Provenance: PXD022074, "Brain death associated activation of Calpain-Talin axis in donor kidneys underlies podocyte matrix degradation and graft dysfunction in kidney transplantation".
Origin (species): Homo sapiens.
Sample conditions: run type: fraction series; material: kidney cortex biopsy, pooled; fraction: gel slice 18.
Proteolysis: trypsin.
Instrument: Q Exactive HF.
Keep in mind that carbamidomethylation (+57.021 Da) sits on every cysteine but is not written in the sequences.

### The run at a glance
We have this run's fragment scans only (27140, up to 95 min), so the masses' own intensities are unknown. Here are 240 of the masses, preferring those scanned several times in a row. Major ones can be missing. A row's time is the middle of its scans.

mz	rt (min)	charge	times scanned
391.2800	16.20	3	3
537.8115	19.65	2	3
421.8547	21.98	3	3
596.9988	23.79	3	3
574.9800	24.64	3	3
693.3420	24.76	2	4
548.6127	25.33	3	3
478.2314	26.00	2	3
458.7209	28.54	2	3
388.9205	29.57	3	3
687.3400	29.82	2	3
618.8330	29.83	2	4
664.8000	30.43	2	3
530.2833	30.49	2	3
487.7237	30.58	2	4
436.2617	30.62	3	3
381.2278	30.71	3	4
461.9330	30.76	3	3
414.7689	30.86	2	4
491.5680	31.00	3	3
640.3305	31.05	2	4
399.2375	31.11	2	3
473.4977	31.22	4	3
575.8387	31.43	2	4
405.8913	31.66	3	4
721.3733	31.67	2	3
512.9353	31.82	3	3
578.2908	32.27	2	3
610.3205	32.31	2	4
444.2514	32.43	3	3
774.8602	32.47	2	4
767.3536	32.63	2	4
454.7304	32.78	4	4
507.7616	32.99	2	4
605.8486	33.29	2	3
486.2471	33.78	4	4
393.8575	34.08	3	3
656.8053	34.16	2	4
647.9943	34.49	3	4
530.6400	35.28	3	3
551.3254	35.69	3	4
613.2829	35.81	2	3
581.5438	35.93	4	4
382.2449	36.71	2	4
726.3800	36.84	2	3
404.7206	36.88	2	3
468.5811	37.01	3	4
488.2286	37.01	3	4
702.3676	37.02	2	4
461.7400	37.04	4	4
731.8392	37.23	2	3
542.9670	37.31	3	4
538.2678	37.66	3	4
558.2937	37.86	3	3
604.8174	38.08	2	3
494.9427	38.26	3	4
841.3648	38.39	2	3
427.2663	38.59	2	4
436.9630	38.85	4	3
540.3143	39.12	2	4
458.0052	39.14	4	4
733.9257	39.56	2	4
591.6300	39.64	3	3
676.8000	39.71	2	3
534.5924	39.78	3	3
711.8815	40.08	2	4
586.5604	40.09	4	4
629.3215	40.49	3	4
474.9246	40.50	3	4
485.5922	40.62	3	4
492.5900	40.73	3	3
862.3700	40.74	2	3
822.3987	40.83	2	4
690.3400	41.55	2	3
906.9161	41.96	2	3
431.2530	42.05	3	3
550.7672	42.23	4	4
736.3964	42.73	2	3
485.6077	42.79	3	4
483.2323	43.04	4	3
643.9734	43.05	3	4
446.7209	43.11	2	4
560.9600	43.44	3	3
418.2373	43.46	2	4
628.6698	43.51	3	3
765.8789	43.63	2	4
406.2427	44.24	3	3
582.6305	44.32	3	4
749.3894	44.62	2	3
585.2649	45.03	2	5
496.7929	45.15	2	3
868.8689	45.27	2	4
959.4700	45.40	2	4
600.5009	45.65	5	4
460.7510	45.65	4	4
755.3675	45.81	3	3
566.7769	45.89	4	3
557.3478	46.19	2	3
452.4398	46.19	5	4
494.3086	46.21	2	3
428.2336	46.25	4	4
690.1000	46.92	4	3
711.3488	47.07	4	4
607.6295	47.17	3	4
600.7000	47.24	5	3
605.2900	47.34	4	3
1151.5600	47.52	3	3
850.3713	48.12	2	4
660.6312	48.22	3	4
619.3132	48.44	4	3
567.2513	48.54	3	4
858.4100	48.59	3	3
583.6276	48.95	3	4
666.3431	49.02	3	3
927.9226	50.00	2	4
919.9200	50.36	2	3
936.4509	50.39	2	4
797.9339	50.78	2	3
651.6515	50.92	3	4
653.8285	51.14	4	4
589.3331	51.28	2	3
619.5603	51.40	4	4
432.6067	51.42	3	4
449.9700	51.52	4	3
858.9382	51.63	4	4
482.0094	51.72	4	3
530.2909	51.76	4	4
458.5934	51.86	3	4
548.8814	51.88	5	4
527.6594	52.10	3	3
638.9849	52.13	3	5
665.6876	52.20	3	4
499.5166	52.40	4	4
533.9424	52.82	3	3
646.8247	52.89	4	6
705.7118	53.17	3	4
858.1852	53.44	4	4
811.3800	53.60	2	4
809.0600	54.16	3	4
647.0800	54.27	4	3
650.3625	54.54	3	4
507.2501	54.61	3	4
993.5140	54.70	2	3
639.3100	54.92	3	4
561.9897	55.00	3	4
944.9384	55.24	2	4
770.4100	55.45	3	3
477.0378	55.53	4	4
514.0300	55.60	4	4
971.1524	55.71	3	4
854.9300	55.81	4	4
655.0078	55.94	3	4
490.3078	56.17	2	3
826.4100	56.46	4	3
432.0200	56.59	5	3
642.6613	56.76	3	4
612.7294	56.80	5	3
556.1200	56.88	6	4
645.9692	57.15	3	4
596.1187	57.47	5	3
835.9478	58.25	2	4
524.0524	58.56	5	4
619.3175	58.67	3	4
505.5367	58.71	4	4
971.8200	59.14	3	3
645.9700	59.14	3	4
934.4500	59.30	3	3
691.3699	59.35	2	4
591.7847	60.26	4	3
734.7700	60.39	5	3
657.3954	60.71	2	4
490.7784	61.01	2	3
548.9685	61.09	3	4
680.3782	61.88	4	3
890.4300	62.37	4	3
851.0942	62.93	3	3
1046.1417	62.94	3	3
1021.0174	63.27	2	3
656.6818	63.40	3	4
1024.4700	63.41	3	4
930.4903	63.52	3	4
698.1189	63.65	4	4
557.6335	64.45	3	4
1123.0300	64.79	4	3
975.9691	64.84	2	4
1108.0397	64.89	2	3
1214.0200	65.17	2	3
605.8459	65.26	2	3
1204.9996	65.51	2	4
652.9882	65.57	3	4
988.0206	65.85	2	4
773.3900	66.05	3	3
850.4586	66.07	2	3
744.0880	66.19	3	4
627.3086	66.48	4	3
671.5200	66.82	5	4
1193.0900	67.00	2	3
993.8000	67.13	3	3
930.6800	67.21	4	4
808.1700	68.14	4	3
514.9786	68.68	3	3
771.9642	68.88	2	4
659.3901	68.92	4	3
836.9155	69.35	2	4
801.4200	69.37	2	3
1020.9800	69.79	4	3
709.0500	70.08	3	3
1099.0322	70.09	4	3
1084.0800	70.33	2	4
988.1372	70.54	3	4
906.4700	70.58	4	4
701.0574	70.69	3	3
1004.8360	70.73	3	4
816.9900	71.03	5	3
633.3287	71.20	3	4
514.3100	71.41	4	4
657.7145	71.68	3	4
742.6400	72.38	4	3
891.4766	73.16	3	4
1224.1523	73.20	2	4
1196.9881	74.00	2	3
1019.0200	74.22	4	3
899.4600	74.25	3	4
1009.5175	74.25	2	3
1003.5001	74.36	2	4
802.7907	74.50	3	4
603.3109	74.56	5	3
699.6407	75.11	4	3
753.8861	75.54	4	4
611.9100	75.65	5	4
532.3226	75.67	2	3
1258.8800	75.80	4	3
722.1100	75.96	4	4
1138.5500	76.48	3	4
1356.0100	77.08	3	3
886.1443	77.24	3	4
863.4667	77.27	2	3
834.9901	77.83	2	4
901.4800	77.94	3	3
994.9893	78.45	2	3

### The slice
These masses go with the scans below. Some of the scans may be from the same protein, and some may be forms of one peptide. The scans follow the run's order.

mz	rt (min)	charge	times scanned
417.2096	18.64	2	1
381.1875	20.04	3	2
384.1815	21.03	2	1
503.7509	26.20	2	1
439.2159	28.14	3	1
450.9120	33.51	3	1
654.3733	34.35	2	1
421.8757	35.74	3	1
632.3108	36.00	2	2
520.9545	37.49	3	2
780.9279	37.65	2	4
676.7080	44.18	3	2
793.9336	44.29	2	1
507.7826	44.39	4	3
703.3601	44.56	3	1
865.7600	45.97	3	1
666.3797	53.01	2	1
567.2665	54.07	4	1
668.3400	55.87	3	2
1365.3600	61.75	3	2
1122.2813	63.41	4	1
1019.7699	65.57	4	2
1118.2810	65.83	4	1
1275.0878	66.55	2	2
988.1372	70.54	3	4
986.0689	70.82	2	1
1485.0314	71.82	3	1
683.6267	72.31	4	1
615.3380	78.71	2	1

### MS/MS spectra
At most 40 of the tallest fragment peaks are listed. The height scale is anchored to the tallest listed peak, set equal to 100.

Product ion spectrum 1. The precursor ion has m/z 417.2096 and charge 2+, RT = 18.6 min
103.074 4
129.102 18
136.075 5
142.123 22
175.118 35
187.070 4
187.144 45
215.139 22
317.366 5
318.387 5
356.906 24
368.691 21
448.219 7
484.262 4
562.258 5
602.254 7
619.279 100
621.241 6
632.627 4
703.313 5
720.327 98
Annotated peaks: 175.118 is y1+ +R | 448.219 is y4+ +SGE | 562.258 is y5+ +N | 619.279 is y6+ +G | 720.327 is y7+ +T | 215.139 is b2+ +IT | 602.254 is y6-NH3+ | 187.144 is a2+ | 187.070 is int. GE
Assignment: ITGNSGER, probability 99%
Source protein: Copper chaperone for superoxide dismutase (CCS, O14618)

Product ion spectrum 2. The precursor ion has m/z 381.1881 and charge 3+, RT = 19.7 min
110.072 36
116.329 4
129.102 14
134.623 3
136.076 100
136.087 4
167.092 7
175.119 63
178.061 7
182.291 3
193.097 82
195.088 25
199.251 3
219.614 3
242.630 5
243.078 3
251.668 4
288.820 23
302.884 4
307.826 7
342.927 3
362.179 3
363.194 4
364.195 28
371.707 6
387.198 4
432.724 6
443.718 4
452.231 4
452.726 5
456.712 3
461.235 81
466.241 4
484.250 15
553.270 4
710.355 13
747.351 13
Annotated peaks: 175.119 is y1+ +R | 387.198 is y3+ +PD | 484.250 is y4+ +P | 242.630 is y4++ | 364.195 is y6++ +SR | 432.724 is y7++ +H | 288.820 is y7+++ | 461.235 is y8++ +G | 307.826 is y8+++ | 362.179 is y9+++ +Y | 466.241 is y4-H2O+ | 710.355 is y6-NH3+ | 452.231 is y8-H2O++ | 452.726 is y8-NH3++ | 193.097 is a2+ | 167.092 is int. GH-CO | 195.088 is int. GH | 110.072 is Imm-H | 136.076 is Imm-Y
Assignment: GYGHSRPPDR, probability 99%
Source protein: Serine hydrolase BPHL (BPHL, Q86WA6)

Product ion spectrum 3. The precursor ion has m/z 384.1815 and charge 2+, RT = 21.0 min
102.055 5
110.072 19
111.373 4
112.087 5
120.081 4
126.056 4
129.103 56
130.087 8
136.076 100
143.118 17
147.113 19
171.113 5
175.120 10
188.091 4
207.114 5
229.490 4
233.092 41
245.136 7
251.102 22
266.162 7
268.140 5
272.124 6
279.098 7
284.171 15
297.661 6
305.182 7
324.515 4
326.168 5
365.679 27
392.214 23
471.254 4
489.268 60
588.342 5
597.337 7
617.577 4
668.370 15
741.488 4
Annotated peaks: 147.113 is y1+ +K | 305.182 is y3+ +SA | 392.214 is y4+ +S | 489.268 is y5+ +P | 245.136 is y5++ | 279.098 is b2+ +YD | 129.103 is y1-H2O+ | 130.087 is y1-NH3+ | 471.254 is y5-H2O+ | 251.102 is a2+ | 272.124 is int. PSS | 136.076 is Imm-Y
Assignment: YDPSSAK, probability 95%
Source protein: Carbonic anhydrase 13 (CA13, Q8N1Q1)

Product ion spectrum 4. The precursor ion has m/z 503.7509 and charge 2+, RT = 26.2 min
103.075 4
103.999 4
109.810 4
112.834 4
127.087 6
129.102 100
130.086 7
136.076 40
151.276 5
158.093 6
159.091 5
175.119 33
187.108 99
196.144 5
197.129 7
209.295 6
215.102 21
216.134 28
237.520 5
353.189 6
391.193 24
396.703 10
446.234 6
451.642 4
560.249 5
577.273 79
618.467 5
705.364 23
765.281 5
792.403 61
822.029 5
Annotated peaks: 175.119 is y1+ +R | 391.193 is y3+ +SE | 577.273 is y4+ +W | 705.364 is y5+ +K | 353.189 is y5++ | 792.403 is y6+ +S | 396.703 is y6++ | 446.234 is y7++ +V | 215.102 is b2+ +DV | 158.093 is y1-NH3+ | 560.249 is y4-NH3+ | 187.108 is a2+ | 216.134 is int. SK | 159.091 is Imm-W
Assignment: DVSKWSER, probability 99%
Source protein: Serine hydrolase BPHL (BPHL, Q86WA6)

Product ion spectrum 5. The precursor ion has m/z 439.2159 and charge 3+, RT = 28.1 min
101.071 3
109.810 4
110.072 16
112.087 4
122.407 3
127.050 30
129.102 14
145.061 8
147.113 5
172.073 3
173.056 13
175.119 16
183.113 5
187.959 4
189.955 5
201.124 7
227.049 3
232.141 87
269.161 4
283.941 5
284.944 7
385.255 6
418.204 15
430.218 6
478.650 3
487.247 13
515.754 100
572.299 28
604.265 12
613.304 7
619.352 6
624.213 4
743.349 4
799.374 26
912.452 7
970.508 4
Annotated peaks: 175.119 is y1+ +R | 232.141 is y2+ +G | 418.204 is y4+ +AD | 604.265 is y6+ +AD | 430.218 is y8++ +VR | 487.247 is y9++ +N | 515.754 is y10++ +G | 572.299 is y11++ +L | 173.056 is b2+ +GD | 743.349 is y7-NH3+ | 145.061 is a2+ | 172.073 is int. GN | 112.087 is Imm-R-NH3
Assignment: GDLGNVRADADGR, probability 99%
Source protein: Copper chaperone for superoxide dismutase (CCS, O14618)

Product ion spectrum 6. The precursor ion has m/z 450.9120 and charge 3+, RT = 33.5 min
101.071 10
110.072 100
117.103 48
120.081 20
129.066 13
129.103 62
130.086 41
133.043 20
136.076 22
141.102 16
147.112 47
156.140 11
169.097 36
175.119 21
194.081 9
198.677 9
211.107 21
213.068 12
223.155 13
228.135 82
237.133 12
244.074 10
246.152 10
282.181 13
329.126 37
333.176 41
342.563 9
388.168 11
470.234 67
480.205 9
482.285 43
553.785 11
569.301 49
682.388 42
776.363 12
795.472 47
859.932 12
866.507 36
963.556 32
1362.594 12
Annotated peaks: 147.112 is y1+ +K | 333.176 is y3+ +GE | 470.234 is y4+ +H | 569.301 is y5+ +V | 682.388 is y6+ +I | 795.472 is y7+ +L | 866.507 is y8+ +A | 963.556 is y9+ +P | 482.285 is y9++ | 228.135 is b2+ +VQ | 388.168 is b3+ +C | 129.103 is y1-H2O+ | 130.086 is y1-NH3+ | 553.785 is y10-NH3++ | 211.107 is b2-NH3+ | 141.102 is int. PA-CO | 169.097 is int. PA | 237.133 is int. VH | 282.181 is int. PAL | 329.126 is int. CPA | 101.071 is Imm-Q | 110.072 is Imm-H | 133.043 is Imm-C(cam)
Assignment: VQCPALIVHGEK, probability 99%
Source protein: Serine hydrolase BPHL (BPHL, Q86WA6)

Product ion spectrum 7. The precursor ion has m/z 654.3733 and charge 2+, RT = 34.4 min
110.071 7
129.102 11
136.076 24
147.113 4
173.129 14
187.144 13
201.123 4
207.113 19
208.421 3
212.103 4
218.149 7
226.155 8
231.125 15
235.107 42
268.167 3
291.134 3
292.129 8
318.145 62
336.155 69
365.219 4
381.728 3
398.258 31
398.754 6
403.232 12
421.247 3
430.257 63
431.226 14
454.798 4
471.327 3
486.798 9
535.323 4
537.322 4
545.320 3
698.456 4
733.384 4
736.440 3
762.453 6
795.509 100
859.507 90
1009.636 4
Annotated peaks: 147.113 is y1+ +K | 218.149 is y2+ +A | 535.323 is y4+ +M(ox)K(me3) | 762.453 is y6+ +NI | 381.728 is y6++ | 859.507 is y7+ +P | 430.257 is y7++ | 486.798 is y8++ +L | 537.322 is y9++ +T | 235.107 is b2+ +YA | 336.155 is b3+ +T | 129.102 is y1-H2O+ | 201.123 is y2-NH3+ | 471.327 is y4-CH4SO+ | 698.456 is y6-CH4SO+ | 795.509 is y7-CH4SO+ | 398.258 is y7-CH4SO++ | 454.798 is y8-CH4SO++ | 1009.636 is y9-CH4SO+ | 318.145 is b3-H2O+ | 431.226 is b4-H2O+ | 207.113 is a2+ | 212.103 is int. PN | 136.076 is Imm-Y
Assignment: YATLPNIM(ox)K(me3)AK, probability 90%
Source protein: Electron transfer flavoprotein subunit beta (ETFB, P38117)

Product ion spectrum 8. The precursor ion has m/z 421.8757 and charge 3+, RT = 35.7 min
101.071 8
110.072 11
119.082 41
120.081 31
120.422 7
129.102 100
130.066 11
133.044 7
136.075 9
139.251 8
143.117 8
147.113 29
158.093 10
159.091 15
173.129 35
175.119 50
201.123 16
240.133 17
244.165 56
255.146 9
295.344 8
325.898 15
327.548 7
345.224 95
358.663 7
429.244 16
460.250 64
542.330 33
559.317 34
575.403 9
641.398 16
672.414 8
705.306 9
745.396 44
Annotated peaks: 175.119 is y1+ +R | 345.224 is y3+ +GI | 460.250 is y4+ +D | 559.317 is y5+ +V | 745.396 is y6+ +W | 705.306 is b5+ | 158.093 is y1-NH3+ | 133.044 is Imm-C(cam) | 159.091 is Imm-W
Assignment: TCEKWVDGIR, probability 99%
Source protein: Serine hydrolase BPHL (BPHL, Q86WA6)

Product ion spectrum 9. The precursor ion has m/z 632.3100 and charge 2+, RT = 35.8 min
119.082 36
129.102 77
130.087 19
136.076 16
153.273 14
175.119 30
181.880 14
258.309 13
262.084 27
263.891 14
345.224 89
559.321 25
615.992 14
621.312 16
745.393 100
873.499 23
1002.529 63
The same neutral mass as scan 8, in a different charge state and at about the same time. Recurring here: scan 8's y1+, y3+, y5+ and y6+.
Annotated peaks: 175.119 is y1+ +R | 345.224 is y3+ +GI | 559.321 is y5+ +VD | 745.393 is y6+ +W | 873.499 is y7+ +K | 1002.529 is y8+ +E | 262.084 is b2+ +TC
Assignment: TCEKWVDGIR, probability 99%
Source protein: Serine hydrolase BPHL (BPHL, Q86WA6)

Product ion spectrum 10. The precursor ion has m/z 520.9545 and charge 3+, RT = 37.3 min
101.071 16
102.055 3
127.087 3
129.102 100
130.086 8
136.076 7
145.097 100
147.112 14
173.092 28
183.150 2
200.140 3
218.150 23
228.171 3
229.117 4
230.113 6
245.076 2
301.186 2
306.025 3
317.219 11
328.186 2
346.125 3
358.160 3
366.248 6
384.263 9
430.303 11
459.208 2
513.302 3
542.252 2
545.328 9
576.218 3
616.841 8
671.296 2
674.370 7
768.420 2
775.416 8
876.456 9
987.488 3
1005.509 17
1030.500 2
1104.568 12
Annotated peaks: 147.112 is y1+ +K | 218.150 is y2+ +A | 317.219 is y3+ +V | 430.303 is y4+ +L | 545.328 is y5+ +D | 674.370 is y6+ +E | 775.416 is y7+ +T | 876.456 is y8+ +T | 1005.509 is y9+ +E | 1104.568 is y10+ +V | 616.841 is y11++ +K | 173.092 is b2+ +TA | 230.113 is b3+ +G | 129.102 is y1-H2O+ | 130.086 is y1-NH3+ | 200.140 is y2-H2O+ | 987.488 is y9-H2O+ | 768.420 is b8-H2O+ | 145.097 is a2+ | 228.171 is int. VK | 229.117 is int. VE | 245.076 is int. ED | 328.186 is int. DLV | 346.125 is int. TED | 358.160 is int. EDL | 384.263 is int. GVKV | 459.208 is int. TEDL | 102.055 is Imm-E
Assignment: TAGVKVETTEDLVAK, probability 99%
Source protein: Electron transfer flavoprotein subunit beta (ETFB, P38117)

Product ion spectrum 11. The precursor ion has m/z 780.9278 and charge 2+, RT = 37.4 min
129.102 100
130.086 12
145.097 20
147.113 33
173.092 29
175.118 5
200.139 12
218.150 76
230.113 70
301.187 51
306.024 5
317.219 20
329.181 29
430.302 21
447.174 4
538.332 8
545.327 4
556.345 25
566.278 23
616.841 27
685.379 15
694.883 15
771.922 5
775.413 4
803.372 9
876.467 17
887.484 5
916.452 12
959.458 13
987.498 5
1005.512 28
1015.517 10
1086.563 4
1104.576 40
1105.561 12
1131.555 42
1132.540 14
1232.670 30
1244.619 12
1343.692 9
The same neutral mass as scan 10, at another charge and at about the same time. Recurring here: scan 10's y3+, y4+, y5+, y7+, y8+, y9+, y10+ and y11++.
Annotated peaks: 147.113 is y1+ +K | 218.150 is y2+ +A | 317.219 is y3+ +V | 430.302 is y4+ +L | 545.327 is y5+ +D | 775.413 is y7+ +TE | 876.467 is y8+ +T | 1005.512 is y9+ +E | 1104.576 is y10+ +V | 1232.670 is y11+ +K | 616.841 is y11++ | 694.883 is y13++ +GV | 173.092 is b2+ +TA | 230.113 is b3+ +G | 329.181 is b4+ +V | 556.345 is b6+ +KV | 685.379 is b7+ +E | 887.484 is b9+ +TT | 1131.555 is b11+ +ED | 566.278 is b11++ | 1343.692 is b13+ +LV | 129.102 is y1-H2O+ | 130.086 is y1-NH3+ | 200.139 is y2-H2O+ | 987.498 is y9-H2O+ | 1086.563 is y10-H2O+ | 538.332 is b6-H2O+ | 145.097 is a2+ | 301.187 is a4+ | 771.922 is precursor-H2O++ | 447.174 is int. TTED
Assignment: TAGVKVETTEDLVAK, probability 99%
Source protein: Electron transfer flavoprotein subunit beta (ETFB, P38117)

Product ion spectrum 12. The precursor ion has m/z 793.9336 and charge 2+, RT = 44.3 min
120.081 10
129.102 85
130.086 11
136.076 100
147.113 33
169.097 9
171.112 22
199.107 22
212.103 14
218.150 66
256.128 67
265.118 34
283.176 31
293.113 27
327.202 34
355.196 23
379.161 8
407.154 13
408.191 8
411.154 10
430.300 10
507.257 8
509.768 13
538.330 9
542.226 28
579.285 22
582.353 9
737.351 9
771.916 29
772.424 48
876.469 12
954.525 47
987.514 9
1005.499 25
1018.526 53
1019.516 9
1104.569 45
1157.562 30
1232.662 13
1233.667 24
Against scan 10, this peptide measures about 26.01 Da heavier. Shared peaks include that scan's y1+, y2+, y4+, y8+, y9+ and y10+. Moved by the same mass: scan 10's b2+ to 199.107, b3+ to 256.128.
Annotated peaks: 147.113 is y1+ +K | 218.150 is y2+ +A | 430.300 is y4+ +LV | 876.469 is y8+ | 1005.499 is y9+ +E | 1104.569 is y10+ +V | 1232.662 is y11+ +K | 199.107 is b2+ +(+26)-TA | 256.128 is b3+ +G | 355.196 is b4+ +V | 582.353 is b6+ +KV | 1157.562 is b11+ | 579.285 is b11++ | 129.102 is y1-H2O+ | 130.086 is y1-NH3+ | 987.514 is y9-H2O+ | 171.112 is a2+ | 327.202 is a4+
Assignment: (+26)-TAGVKVETTEDLVAK, probability 85%
Source protein: Electron transfer flavoprotein subunit beta (ETFB, P38117)

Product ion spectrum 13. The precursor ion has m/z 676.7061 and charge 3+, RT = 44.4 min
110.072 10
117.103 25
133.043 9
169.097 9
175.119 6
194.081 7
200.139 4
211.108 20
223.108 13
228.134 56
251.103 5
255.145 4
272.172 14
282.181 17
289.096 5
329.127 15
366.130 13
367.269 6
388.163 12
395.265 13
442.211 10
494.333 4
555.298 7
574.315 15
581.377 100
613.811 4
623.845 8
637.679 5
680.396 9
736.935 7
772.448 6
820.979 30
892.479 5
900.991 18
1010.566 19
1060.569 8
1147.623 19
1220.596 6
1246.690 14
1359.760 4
Relative to scan 6, this peptide measures about 677.38 Da heavier. Recurring here: scan 6's b2+ and b3+. Shifted by that mass, divided by the ion's charge: scan 6's y3+ to 1010.566 (y9+ here), y4+ to 1147.623 (y10+ here), y5+ to 1246.690 (y11+ here), y6+ to 1359.760 (y12+ here), y9++ to 820.979 (y15++ here).
Annotated peaks: 175.119 is y1+ +R | 272.172 is y2+ +P | 581.377 is y5+ +PLV | 1010.566 is y9+ | 1147.623 is y10+ +H | 574.315 is y10++ | 1246.690 is y11+ +V | 623.845 is y11++ | 1359.760 is y12+ +I | 680.396 is y12++ | 736.935 is y13++ +L | 772.448 is y14++ +A | 820.979 is y15++ +P | 900.991 is y16++ +C | 228.134 is b2+ +VQ | 388.163 is b3+ +C | 255.145 is y2-NH3+ | 892.479 is y16-NH3++ | 211.108 is b2-NH3+ | 200.139 is a2+ | 169.097 is int. PA | 282.181 is int. PAL | 289.096 is int. QC | 329.127 is int. CPA | 395.265 is int. PALI | 442.211 is int. CPAL | 494.333 is int. PALIV | 110.072 is Imm-H | 133.043 is Imm-C(cam)
Assignment: VQCPALIVHGEKDPLVPR, probability 99%
Source protein: Serine hydrolase BPHL (BPHL, Q86WA6)

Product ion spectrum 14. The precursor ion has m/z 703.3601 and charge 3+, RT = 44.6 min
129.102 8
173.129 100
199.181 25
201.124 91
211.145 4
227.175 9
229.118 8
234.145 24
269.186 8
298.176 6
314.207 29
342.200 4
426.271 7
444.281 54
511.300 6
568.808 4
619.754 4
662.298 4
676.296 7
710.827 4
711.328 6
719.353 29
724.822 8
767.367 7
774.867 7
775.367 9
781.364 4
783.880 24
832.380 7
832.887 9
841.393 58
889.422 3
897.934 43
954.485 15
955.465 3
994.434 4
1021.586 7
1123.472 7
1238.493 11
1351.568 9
Annotated peaks: 234.145 is y2+ +SK | 444.281 is y4+ +PL | 1021.586 is y10+ | 511.300 is y10++ | 568.808 is y11++ +D | 719.353 is y14++ +GED | 783.880 is y15++ +E | 841.393 is y16++ +D | 897.934 is y17++ +I | 954.485 is y18++ +I | 201.124 is b2+ +SL | 314.207 is b3+ +I | 129.102 is y1-H2O+ | 426.271 is y4-H2O+ | 774.867 is y15-H2O++ | 775.367 is y15-NH3++ | 832.380 is y16-H2O++ | 889.422 is y17-NH3++ | 173.129 is a2+ | 199.181 is int. LI-CO | 211.145 is int. PL | 227.175 is int. LI | 229.118 is int. ID | 298.176 is int. PLS | 342.200 is int. IID | 832.887 is y16-H2O++ iso1
Assignment: SLIIDEGEDDLGRGGHPLSK, probability 90%
Source protein: Copper chaperone for superoxide dismutase (CCS, O14618)

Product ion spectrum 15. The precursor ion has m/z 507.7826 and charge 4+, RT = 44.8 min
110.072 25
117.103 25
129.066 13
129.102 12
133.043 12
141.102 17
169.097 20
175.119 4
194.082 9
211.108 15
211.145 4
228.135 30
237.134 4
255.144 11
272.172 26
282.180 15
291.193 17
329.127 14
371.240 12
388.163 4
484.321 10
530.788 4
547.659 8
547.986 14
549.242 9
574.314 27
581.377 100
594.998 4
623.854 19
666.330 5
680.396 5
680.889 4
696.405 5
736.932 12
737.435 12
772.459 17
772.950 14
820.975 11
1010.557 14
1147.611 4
Same neutral mass as scan 13, in a different charge state and at about the same time. Recurring here: that scan's y9+, y10+, y10++, y11++, y12++, y13++, y14++ and y15++.
Annotated peaks: 175.119 is y1+ +R | 272.172 is y2+ +P | 371.240 is y3+ +V | 484.321 is y4+ +L | 581.377 is y5+ +P | 291.193 is y5++ | 696.405 is y6+ +D | 1010.557 is y9+ +GEK | 1147.611 is y10+ +H | 574.314 is y10++ | 623.854 is y11++ +V | 680.396 is y12++ +I | 736.932 is y13++ +L | 772.459 is y14++ +A | 820.975 is y15++ +P | 547.659 is y15+++ | 228.135 is b2+ +VQ | 388.163 is b3+ +C | 255.144 is y2-NH3+ | 211.108 is b2-NH3+ | 141.102 is int. PA-CO | 169.097 is int. PA | 211.145 is int. PL | 237.134 is int. VH | 282.180 is int. PAL | 329.127 is int. CPA | 110.072 is Imm-H | 133.043 is Imm-C(cam) | 737.435 is y13++ iso1
Assignment: VQCPALIVHGEKDPLVPR, probability 99%
Source protein: Serine hydrolase BPHL (BPHL, Q86WA6)

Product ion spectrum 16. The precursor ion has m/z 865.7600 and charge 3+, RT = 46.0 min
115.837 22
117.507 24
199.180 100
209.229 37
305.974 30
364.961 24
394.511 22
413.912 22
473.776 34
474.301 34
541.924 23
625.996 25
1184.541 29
Annotated peaks: 474.301 is y4+ | 473.776 is y8++ | 1184.541 is y21++ | 199.180 is a2+
Assignment: IISNSGHSFNVDFDDTENKSVLR as its M+1 isotope, probability 60%
Source protein: Carbonic anhydrase 13 (CA13, Q8N1Q1), if the peptide is right

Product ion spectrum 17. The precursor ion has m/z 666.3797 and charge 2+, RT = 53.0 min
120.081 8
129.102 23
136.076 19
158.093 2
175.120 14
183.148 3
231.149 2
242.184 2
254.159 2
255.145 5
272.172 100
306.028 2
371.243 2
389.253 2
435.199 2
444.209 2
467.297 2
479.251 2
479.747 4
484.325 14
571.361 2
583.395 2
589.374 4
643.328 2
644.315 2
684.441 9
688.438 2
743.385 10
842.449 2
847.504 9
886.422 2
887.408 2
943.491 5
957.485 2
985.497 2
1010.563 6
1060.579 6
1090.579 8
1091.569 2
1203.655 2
Annotated peaks: 175.120 is y1+ +R | 272.172 is y2+ +P | 644.315 is y5+ +AWD | 743.385 is y6+ +V | 842.449 is y7+ +V | 943.491 is y8+ +T | 1090.579 is y9+ +F | 1203.655 is y10+ +L | 242.184 is b2+ +KL | 389.253 is b3+ +F | 589.374 is b5+ +TV | 688.438 is b6+ +V | 1060.579 is b9+ +AWD | 158.093 is y1-NH3+ | 254.159 is y2-H2O+ | 255.145 is y2-NH3+ | 371.243 is b3-H2O+ | 571.361 is b5-H2O+ | 120.081 is Imm-F
Assignment: KLFTVVAWDPR, probability 99%
Source protein: Serine hydrolase BPHL (BPHL, Q86WA6)
Probable co-eluting peptide: KRGWDENVYYTVPLVR/3 at m/z 665.69, with 484.325 is y4+ | 583.395 is y5+ | 643.328 is b5+ | 684.441 is y6+ | 847.504 is y7+ | 886.422 is b7+ | 1010.563 is y8+

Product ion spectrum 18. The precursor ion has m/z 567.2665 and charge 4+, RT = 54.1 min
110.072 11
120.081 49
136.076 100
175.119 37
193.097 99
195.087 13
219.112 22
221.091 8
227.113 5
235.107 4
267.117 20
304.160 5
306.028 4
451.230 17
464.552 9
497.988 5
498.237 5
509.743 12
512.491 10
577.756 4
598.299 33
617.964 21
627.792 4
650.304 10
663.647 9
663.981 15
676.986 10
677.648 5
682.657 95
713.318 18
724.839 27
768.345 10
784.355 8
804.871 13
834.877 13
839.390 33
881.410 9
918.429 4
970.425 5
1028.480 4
Relative to scan 2, the neutral mass is about 1124.49 Da heavier. The peaks in common include that scan's y1+. Shifted by that mass, divided by the ion's charge: that scan's y4++ to 804.871 (y13++ here), y7+++ to 663.647 (y16+++ here), y8+++ to 682.657 (y17+++ here).
Annotated peaks: 175.119 is y1+ +R | 304.160 is y2+ +E | 451.230 is y3+ +F | 598.299 is y4+ +F | 713.318 is y5+ +D | 784.355 is y6+ +A | 881.410 is y7+ +P | 1028.480 is y8+ +F | 650.304 is y10++ +RD | 804.871 is y13++ +PPD | 617.964 is y15+++ +SR | 663.647 is y16+++ +H | 497.988 is y16++++ | 682.657 is y17+++ +G | 221.091 is b2+ +GY | 834.877 is b15++ | 193.097 is a2+ | 195.087 is int. GH | 110.072 is Imm-H | 120.081 is Imm-F | 136.076 is Imm-Y | 498.237 is y16++++ iso1 | 663.981 is y16+++ iso1
Assignment: GYGHSRPPDRDFPADFFER, probability 99%
Source protein: Serine hydrolase BPHL (BPHL, Q86WA6)

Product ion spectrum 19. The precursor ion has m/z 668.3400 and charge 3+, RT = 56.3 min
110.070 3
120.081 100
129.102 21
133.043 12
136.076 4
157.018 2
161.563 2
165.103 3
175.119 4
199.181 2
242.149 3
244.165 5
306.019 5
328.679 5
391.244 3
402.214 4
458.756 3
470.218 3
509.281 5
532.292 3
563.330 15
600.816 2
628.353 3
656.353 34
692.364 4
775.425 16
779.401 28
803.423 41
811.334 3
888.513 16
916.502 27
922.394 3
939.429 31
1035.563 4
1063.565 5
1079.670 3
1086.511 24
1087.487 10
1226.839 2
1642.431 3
Annotated peaks: 244.165 is y2+ +PK | 563.330 is y4+ +YR | 692.364 is y5+ +E | 779.401 is y6+ +S | 939.429 is y7+ +C | 470.218 is y7++ | 1086.511 is y8+ +F | 509.281 is b5+ | 656.353 is b6+ +F | 328.679 is b6++ | 803.423 is b7+ +F | 402.214 is b7++ | 916.502 is b8+ +L | 458.756 is b8++ | 1063.565 is b9+ +F | 532.292 is b9++ | 129.102 is y1-H2O+ | 922.394 is y7-NH3+ | 628.353 is a6+ | 775.425 is a7+ | 888.513 is a8+ | 120.081 is Imm-F | 133.043 is Imm-C(cam) | 136.076 is Imm-Y
Assignment: RPPSAFFLFCSEYRPK as its M+1 isotope, probability 90%
Source protein: High mobility group protein B1 (HMGB1, P09429)

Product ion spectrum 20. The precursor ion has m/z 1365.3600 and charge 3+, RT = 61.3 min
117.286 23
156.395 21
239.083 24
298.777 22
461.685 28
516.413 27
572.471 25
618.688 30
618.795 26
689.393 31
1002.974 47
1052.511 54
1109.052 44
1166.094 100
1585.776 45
Annotated peaks: 689.393 is y6+ | 1002.974 is b19++ | 1052.511 is b20++ +V | 1109.052 is b21++ +L | 1585.776 is b31-NH3++
Assignment: VAVNGVQLHYQQTGEGDHAVLLLPGM(ox)LGSGETDFGPQLK as its M+2 isotope, probability 55%
Source protein: Serine hydrolase BPHL (BPHL, Q86WA6), if the peptide is right

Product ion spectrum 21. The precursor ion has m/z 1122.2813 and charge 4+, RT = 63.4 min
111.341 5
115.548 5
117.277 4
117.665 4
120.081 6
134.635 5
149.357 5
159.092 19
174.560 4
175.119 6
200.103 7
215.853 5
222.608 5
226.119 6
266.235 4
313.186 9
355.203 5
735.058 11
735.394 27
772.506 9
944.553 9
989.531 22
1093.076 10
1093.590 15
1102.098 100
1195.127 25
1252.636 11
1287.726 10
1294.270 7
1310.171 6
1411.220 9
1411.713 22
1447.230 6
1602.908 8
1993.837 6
Annotated peaks: 175.119 is y1+ +R | 772.506 is y6+ | 944.553 is y8+ +GD | 1287.726 is y11+ +TLE | 989.531 is y18++ | 1102.098 is y20++ +PQ | 735.058 is y20+++ | 1195.127 is y21++ +W | 1252.636 is y22++ +D | 1411.220 is y25++ +GFL | 200.103 is b2+ +QA | 313.186 is b3+ +I | 1093.076 is y20-H2O++ | 1093.590 is y20-NH3++ | 226.119 is int. PQ | 120.081 is Imm-F | 159.092 is Imm-W | 735.394 is y20+++ iso1 | 1411.713 is y25++ iso1
Assignment: QAIDDDCNQTGQM(ox)TAGFLDWPQGTFASQVTLEGDKLKVER, probability 90%
Source protein: Electron transfer flavoprotein subunit beta (ETFB, P38117)

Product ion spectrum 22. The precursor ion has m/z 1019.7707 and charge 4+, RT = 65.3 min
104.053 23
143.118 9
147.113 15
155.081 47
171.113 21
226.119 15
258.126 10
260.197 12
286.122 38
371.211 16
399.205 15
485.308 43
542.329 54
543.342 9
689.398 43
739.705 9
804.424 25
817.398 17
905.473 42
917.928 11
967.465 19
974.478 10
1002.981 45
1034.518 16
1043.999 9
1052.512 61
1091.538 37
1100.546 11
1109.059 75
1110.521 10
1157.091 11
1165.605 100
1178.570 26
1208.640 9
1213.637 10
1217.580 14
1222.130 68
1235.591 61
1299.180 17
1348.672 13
Annotated peaks: 147.113 is y1+ +K | 260.197 is y2+ +L | 485.308 is y4+ +PQ | 542.329 is y5+ +G | 689.398 is y6+ +F | 804.424 is y7+ +D | 905.473 is y8+ +T | 1034.518 is y9+ +E | 1091.538 is y10+ +G | 1178.570 is y11+ +S | 1235.591 is y12+ +G | 1348.672 is y13+ +L | 817.398 is y16++ +PGM | 171.113 is b2+ +VA | 967.465 is b18++ | 1002.981 is b19++ +A | 1052.512 is b20++ +V | 1109.059 is b21++ +L | 739.705 is b21+++ | 1165.605 is b22++ +L | 1222.130 is b23++ +L | 1299.180 is b25++ +PG | 1217.580 is y12-H2O+ | 1043.999 is b20-NH3++ | 1100.546 is b21-NH3++ | 1157.091 is b22-NH3++ | 1213.637 is b23-NH3++ | 143.118 is a2+ | 155.081 is int. PG | 226.119 is int. PQ | 286.122 is int. PGM | 399.205 is int. LPGM | 104.053 is Imm-M
Assignment: VAVNGVQLHYQQTGEGDHAVLLLPGMLGSGETDFGPQLK, probability 99%
Source protein: Serine hydrolase BPHL (BPHL, Q86WA6)

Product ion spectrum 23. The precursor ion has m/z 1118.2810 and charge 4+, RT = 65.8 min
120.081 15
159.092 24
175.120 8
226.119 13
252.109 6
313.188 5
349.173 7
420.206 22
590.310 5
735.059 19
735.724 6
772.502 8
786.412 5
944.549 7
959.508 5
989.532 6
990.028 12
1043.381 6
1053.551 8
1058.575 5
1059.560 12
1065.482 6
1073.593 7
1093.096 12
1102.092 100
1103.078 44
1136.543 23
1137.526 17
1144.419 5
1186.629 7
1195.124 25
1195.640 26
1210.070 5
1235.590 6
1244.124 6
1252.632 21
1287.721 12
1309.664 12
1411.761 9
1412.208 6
Against scan 21, the neutral mass is about 16.00 Da lighter. The peaks in common include that scan's y6+, y8+, y11+, y18++, y20++, y20+++, y21++ and y22++.
Annotated peaks: 175.120 is y1+ +R | 772.502 is y6+ | 944.549 is y8+ +GD | 1073.593 is y9+ +E | 1287.721 is y11+ +TL | 989.532 is y18++ | 1053.551 is y19++ +Q | 1102.092 is y20++ +P | 735.059 is y20+++ | 1195.124 is y21++ +W | 1252.632 is y22++ +D | 313.188 is b3+ +QAI | 1244.124 is y22-NH3++ | 1144.419 is b10-NH3+ | 226.119 is int. PQ | 120.081 is Imm-F | 159.092 is Imm-W | 990.028 is y18++ iso1
Assignment: QAIDDDCNQTGQMTAGFLDWPQGTFASQVTLEGDKLKVER, probability 90%
Source protein: Electron transfer flavoprotein subunit beta (ETFB, P38117)

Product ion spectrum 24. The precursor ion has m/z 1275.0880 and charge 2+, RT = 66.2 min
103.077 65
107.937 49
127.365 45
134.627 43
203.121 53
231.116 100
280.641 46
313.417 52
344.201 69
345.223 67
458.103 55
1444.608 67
Annotated peaks: 345.223 is y3+ +GIR | 1444.608 is y12+ | 231.116 is b2+ +MV | 344.201 is b3+ +I | 203.121 is a2+
Assignment: MVIWGANAYVTDEDSM(ox)IYEGIR, probability 60%
Source protein: Serine hydrolase BPHL (BPHL, Q86WA6), if the peptide is right

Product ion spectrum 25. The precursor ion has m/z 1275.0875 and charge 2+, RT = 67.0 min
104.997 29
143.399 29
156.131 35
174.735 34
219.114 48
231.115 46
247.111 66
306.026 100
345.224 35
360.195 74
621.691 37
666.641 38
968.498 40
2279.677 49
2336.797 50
Annotated peaks: 345.224 is y3+ +GIR | 968.498 is y8+ | 247.111 is b2+ +M(ox)V | 360.195 is b3+ +I | 219.114 is a2+
Assignment: M(ox)VIWGANAYVTDEDSMIYEGIR, probability 60%
Source protein: Serine hydrolase BPHL (BPHL, Q86WA6), if the peptide is right

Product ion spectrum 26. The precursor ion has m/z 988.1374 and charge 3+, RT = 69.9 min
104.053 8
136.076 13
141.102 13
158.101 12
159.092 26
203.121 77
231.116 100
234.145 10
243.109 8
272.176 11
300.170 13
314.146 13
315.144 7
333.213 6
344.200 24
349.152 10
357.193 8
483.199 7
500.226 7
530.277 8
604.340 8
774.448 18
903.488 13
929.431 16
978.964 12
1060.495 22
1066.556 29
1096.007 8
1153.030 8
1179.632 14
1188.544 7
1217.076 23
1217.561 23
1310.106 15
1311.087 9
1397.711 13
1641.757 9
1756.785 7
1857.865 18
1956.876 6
Annotated peaks: 234.145 is y2+ +SK | 333.213 is y3+ +V | 604.340 is y5+ +RD | 774.448 is y7+ +GI | 903.488 is y8+ +E | 1066.556 is y9+ +Y | 1179.632 is y10+ +I | 1397.711 is y12+ +SM | 1641.757 is y14+ +ED | 1756.785 is y15+ +D | 1857.865 is y16+ +T | 929.431 is y16++ | 978.964 is y17++ +V | 1060.495 is y18++ +Y | 1096.007 is y19++ +A | 1153.030 is y20++ +N | 1188.544 is y21++ +A | 1217.076 is y22++ +G | 1310.106 is y23++ +W | 231.116 is b2+ +MV | 344.200 is b3+ +I | 530.277 is b4+ +W | 203.121 is a2+ | 243.109 is int. GAN | 272.176 is int. IW-CO | 300.170 is int. IW | 314.146 is int. GANA | 315.144 is int. WGA | 349.152 is int. NAY | 357.193 is int. IWG | 104.053 is Imm-M | 136.076 is Imm-Y | 159.092 is Imm-W
Assignment: MVIWGANAYVTDEDSMIYEGIRDVSK, probability 99%
Source protein: Serine hydrolase BPHL (BPHL, Q86WA6)

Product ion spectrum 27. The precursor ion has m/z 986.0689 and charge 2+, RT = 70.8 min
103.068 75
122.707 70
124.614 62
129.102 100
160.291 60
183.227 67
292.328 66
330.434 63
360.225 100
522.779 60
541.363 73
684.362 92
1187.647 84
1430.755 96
Annotated peaks: 360.225 is y4+ | 1187.647 is y13+ | 1430.755 is y15+ +GW | 541.363 is b5+ | 129.102 is y1-H2O+ | 684.362 is b14-H2O++
Assignment: KVSLLGWSDGGITALIAAAK, probability 60%
Source protein: Serine hydrolase BPHL (BPHL, Q86WA6), if the peptide is right

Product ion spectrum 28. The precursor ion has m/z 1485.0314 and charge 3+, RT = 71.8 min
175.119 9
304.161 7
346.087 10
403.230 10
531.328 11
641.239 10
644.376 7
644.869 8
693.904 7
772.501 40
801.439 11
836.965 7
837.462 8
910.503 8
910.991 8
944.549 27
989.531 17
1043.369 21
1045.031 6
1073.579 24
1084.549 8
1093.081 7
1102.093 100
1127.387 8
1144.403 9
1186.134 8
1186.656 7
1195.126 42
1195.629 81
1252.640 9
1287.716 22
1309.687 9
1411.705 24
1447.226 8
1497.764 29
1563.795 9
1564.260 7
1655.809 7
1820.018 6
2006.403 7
Relative to scan 23, the neutral mass is about 17.02 Da lighter. The peaks in common include that scan's y6+, y8+, y9+, y11+, y18++, y20++, y21++ and y22++.
Annotated peaks: 175.119 is y1+ +R | 304.161 is y2+ +E | 403.230 is y3+ +V | 531.328 is y4+ +K | 772.501 is y6+ +KL | 944.549 is y8+ +GD | 1073.579 is y9+ +E | 1186.656 is y10+ +L | 1287.716 is y11+ +T | 644.376 is y11++ | 693.904 is y12++ +V | 801.439 is y14++ +SQ | 836.965 is y15++ +A | 1820.018 is y16+ +F | 910.503 is y16++ | 989.531 is y18++ +GT | 1102.093 is y20++ +PQ | 1195.126 is y21++ +W | 1252.640 is y22++ +D | 641.239 is b6+ | 1043.369 is b9+ +CNQ | 1144.403 is b10+ +T | 1045.031 is y19-NH3++ | 1093.081 is y20-H2O++ | 1186.134 is y21-H2O++ | 1127.387 is b10-NH3+ | 346.087 is int. DDD | 837.462 is y15++ iso1 | 1195.629 is y21++ iso1
Assignment: (pyro)-QAIDDDCNQTGQMTAGFLDWPQGTFASQVTLEGDKLKVER, probability 99%
Source protein: Electron transfer flavoprotein subunit beta (ETFB, P38117)

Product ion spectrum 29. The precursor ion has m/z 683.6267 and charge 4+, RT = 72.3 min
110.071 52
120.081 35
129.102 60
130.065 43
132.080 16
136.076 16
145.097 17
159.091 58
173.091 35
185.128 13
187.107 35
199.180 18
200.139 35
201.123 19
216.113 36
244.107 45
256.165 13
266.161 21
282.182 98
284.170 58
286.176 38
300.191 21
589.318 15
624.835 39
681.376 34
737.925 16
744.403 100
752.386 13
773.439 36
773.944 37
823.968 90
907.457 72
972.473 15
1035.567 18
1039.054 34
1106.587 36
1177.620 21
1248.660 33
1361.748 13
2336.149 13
Annotated peaks: 284.170 is y2+ +HK | 744.403 is y6+ | 907.457 is y7+ +Y | 1035.567 is y8+ +K | 1106.587 is y9+ +A | 1177.620 is y10+ +A | 589.318 is y10++ | 1248.660 is y11+ +A | 624.835 is y11++ | 1361.748 is y12+ +I | 681.376 is y12++ | 737.925 is y13++ +L | 773.439 is y14++ +A | 823.968 is y15++ +T | 187.107 is b2+ +VS | 300.191 is b3+ +L | 972.473 is b10+ | 129.102 is y1-H2O+ | 266.161 is y2-H2O+ | 282.182 is b3-H2O+ | 145.097 is int. TA-CO | 173.091 is int. TA | 185.128 is int. AL | 200.139 is int. AK | 201.123 is int. SL | 216.113 is int. GW-CO | 244.107 is int. GW | 256.165 is int. IAA | 286.176 is int. ITA | 110.071 is Imm-H | 136.076 is Imm-Y | 159.091 is Imm-W | 773.944 is y14++ iso1
Assignment: VSLLGWSDGGITALIAAAKYPSYIHK, probability 99%
Source protein: Serine hydrolase BPHL (BPHL, Q86WA6)

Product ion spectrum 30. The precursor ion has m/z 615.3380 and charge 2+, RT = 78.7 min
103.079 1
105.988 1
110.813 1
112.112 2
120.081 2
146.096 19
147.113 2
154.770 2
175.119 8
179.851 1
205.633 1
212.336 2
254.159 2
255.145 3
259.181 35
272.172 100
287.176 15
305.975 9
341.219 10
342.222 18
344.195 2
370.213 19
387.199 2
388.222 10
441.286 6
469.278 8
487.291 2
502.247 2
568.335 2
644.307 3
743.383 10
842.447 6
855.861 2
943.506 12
Against scan 17, the neutral mass is about 102.08 Da lighter. The peaks in common include that scan's y1+, y2+, y6+, y7+ and y8+. Moved by the same mass: scan 17's b3+ to 287.176 (b2+ here), b5+ to 487.291 (b4+ here).
Annotated peaks: 175.119 is y1+ +R | 272.172 is y2+ +P | 387.199 is y3+ +D | 743.383 is y6+ +VAW | 842.447 is y7+ +V | 943.506 is y8+ +T | 287.176 is b2+ +(+26)-LF | 388.222 is b3+ +T | 487.291 is b4+ +V | 254.159 is y2-H2O+ | 255.145 is y2-NH3+ | 370.213 is b3-H2O+ | 469.278 is b4-H2O+ | 112.112 is a1+ | 259.181 is a2+ | 120.081 is Imm-F
Assignment: (+26)-LFTVVAWDPR, probability 85%
Source protein: Serine hydrolase BPHL (BPHL, Q86WA6)

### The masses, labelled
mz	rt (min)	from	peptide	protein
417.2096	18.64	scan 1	ITGNSGER	CCS
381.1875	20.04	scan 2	GYGHSRPPDR	BPHL
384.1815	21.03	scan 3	YDPSSAK	CA13
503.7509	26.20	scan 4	DVSKWSER	BPHL
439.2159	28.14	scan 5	GDLGNVRADADGR	CCS
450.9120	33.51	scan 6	VQCPALIVHGEK	BPHL
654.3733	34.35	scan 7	YATLPNIM(ox)K(me3)AK	ETFB
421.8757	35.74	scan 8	TCEKWVDGIR	BPHL
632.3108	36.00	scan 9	TCEKWVDGIR	BPHL
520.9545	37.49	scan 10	TAGVKVETTEDLVAK	ETFB
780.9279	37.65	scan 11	TAGVKVETTEDLVAK	ETFB
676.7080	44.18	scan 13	VQCPALIVHGEKDPLVPR	BPHL
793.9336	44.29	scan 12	(+26)-TAGVKVETTEDLVAK	ETFB
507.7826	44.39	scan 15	VQCPALIVHGEKDPLVPR	BPHL
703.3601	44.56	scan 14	SLIIDEGEDDLGRGGHPLSK	CCS
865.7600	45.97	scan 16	IISNSGHSFNVDFDDTENKSVLR as its M+1 isotope (uncertain)	CA13, if the peptide is right
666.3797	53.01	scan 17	KLFTVVAWDPR	BPHL
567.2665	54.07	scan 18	GYGHSRPPDRDFPADFFER	BPHL
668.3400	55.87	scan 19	RPPSAFFLFCSEYRPK as its M+1 isotope	HMGB1
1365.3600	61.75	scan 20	VAVNGVQLHYQQTGEGDHAVLLLPGM(ox)LGSGETDFGPQLK as its M+2 isotope (uncertain)	BPHL, if the peptide is right
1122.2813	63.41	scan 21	QAIDDDCNQTGQM(ox)TAGFLDWPQGTFASQVTLEGDKLKVER	ETFB
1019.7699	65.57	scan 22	VAVNGVQLHYQQTGEGDHAVLLLPGMLGSGETDFGPQLK	BPHL
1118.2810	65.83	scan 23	QAIDDDCNQTGQMTAGFLDWPQGTFASQVTLEGDKLKVER	ETFB
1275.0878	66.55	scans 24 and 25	MVIWGANAYVTDEDSM(ox)IYEGIR (uncertain)	BPHL, if the peptide is right
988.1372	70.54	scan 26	MVIWGANAYVTDEDSMIYEGIRDVSK	BPHL
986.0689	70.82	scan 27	KVSLLGWSDGGITALIAAAK (uncertain)	BPHL, if the peptide is right
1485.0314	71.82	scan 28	(pyro)-QAIDDDCNQTGQMTAGFLDWPQGTFASQVTLEGDKLKVER	ETFB
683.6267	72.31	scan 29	VSLLGWSDGGITALIAAAKYPSYIHK	BPHL
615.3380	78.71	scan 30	(+26)-LFTVVAWDPR	BPHL

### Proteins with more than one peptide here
- Scans 1, 5 and 14: 3 peptides of Copper chaperone for superoxide dismutase (CCS, O14618). These scans cover residues 166-178 and 197-224 of its 274 residues.
- Scans 2, 4, 6, 8, 9, 13, 15, 17, 18, 22, 26, 29 and 30: 11 peptides of Serine hydrolase BPHL (BPHL, Q86WA6). These scans cover residues 44-82, 87-116, 133-188, 205-214 and 232-249 of its 291 residues. Scans 20, 24, 25 and 27 may belong here too.
- Scans 7, 10, 11, 12, 21, 23 and 28: 3 peptides of Electron transfer flavoprotein subunit beta (ETFB, P38117). These scans cover residues 125-164, 192-202 and 234-248 of its 255 residues.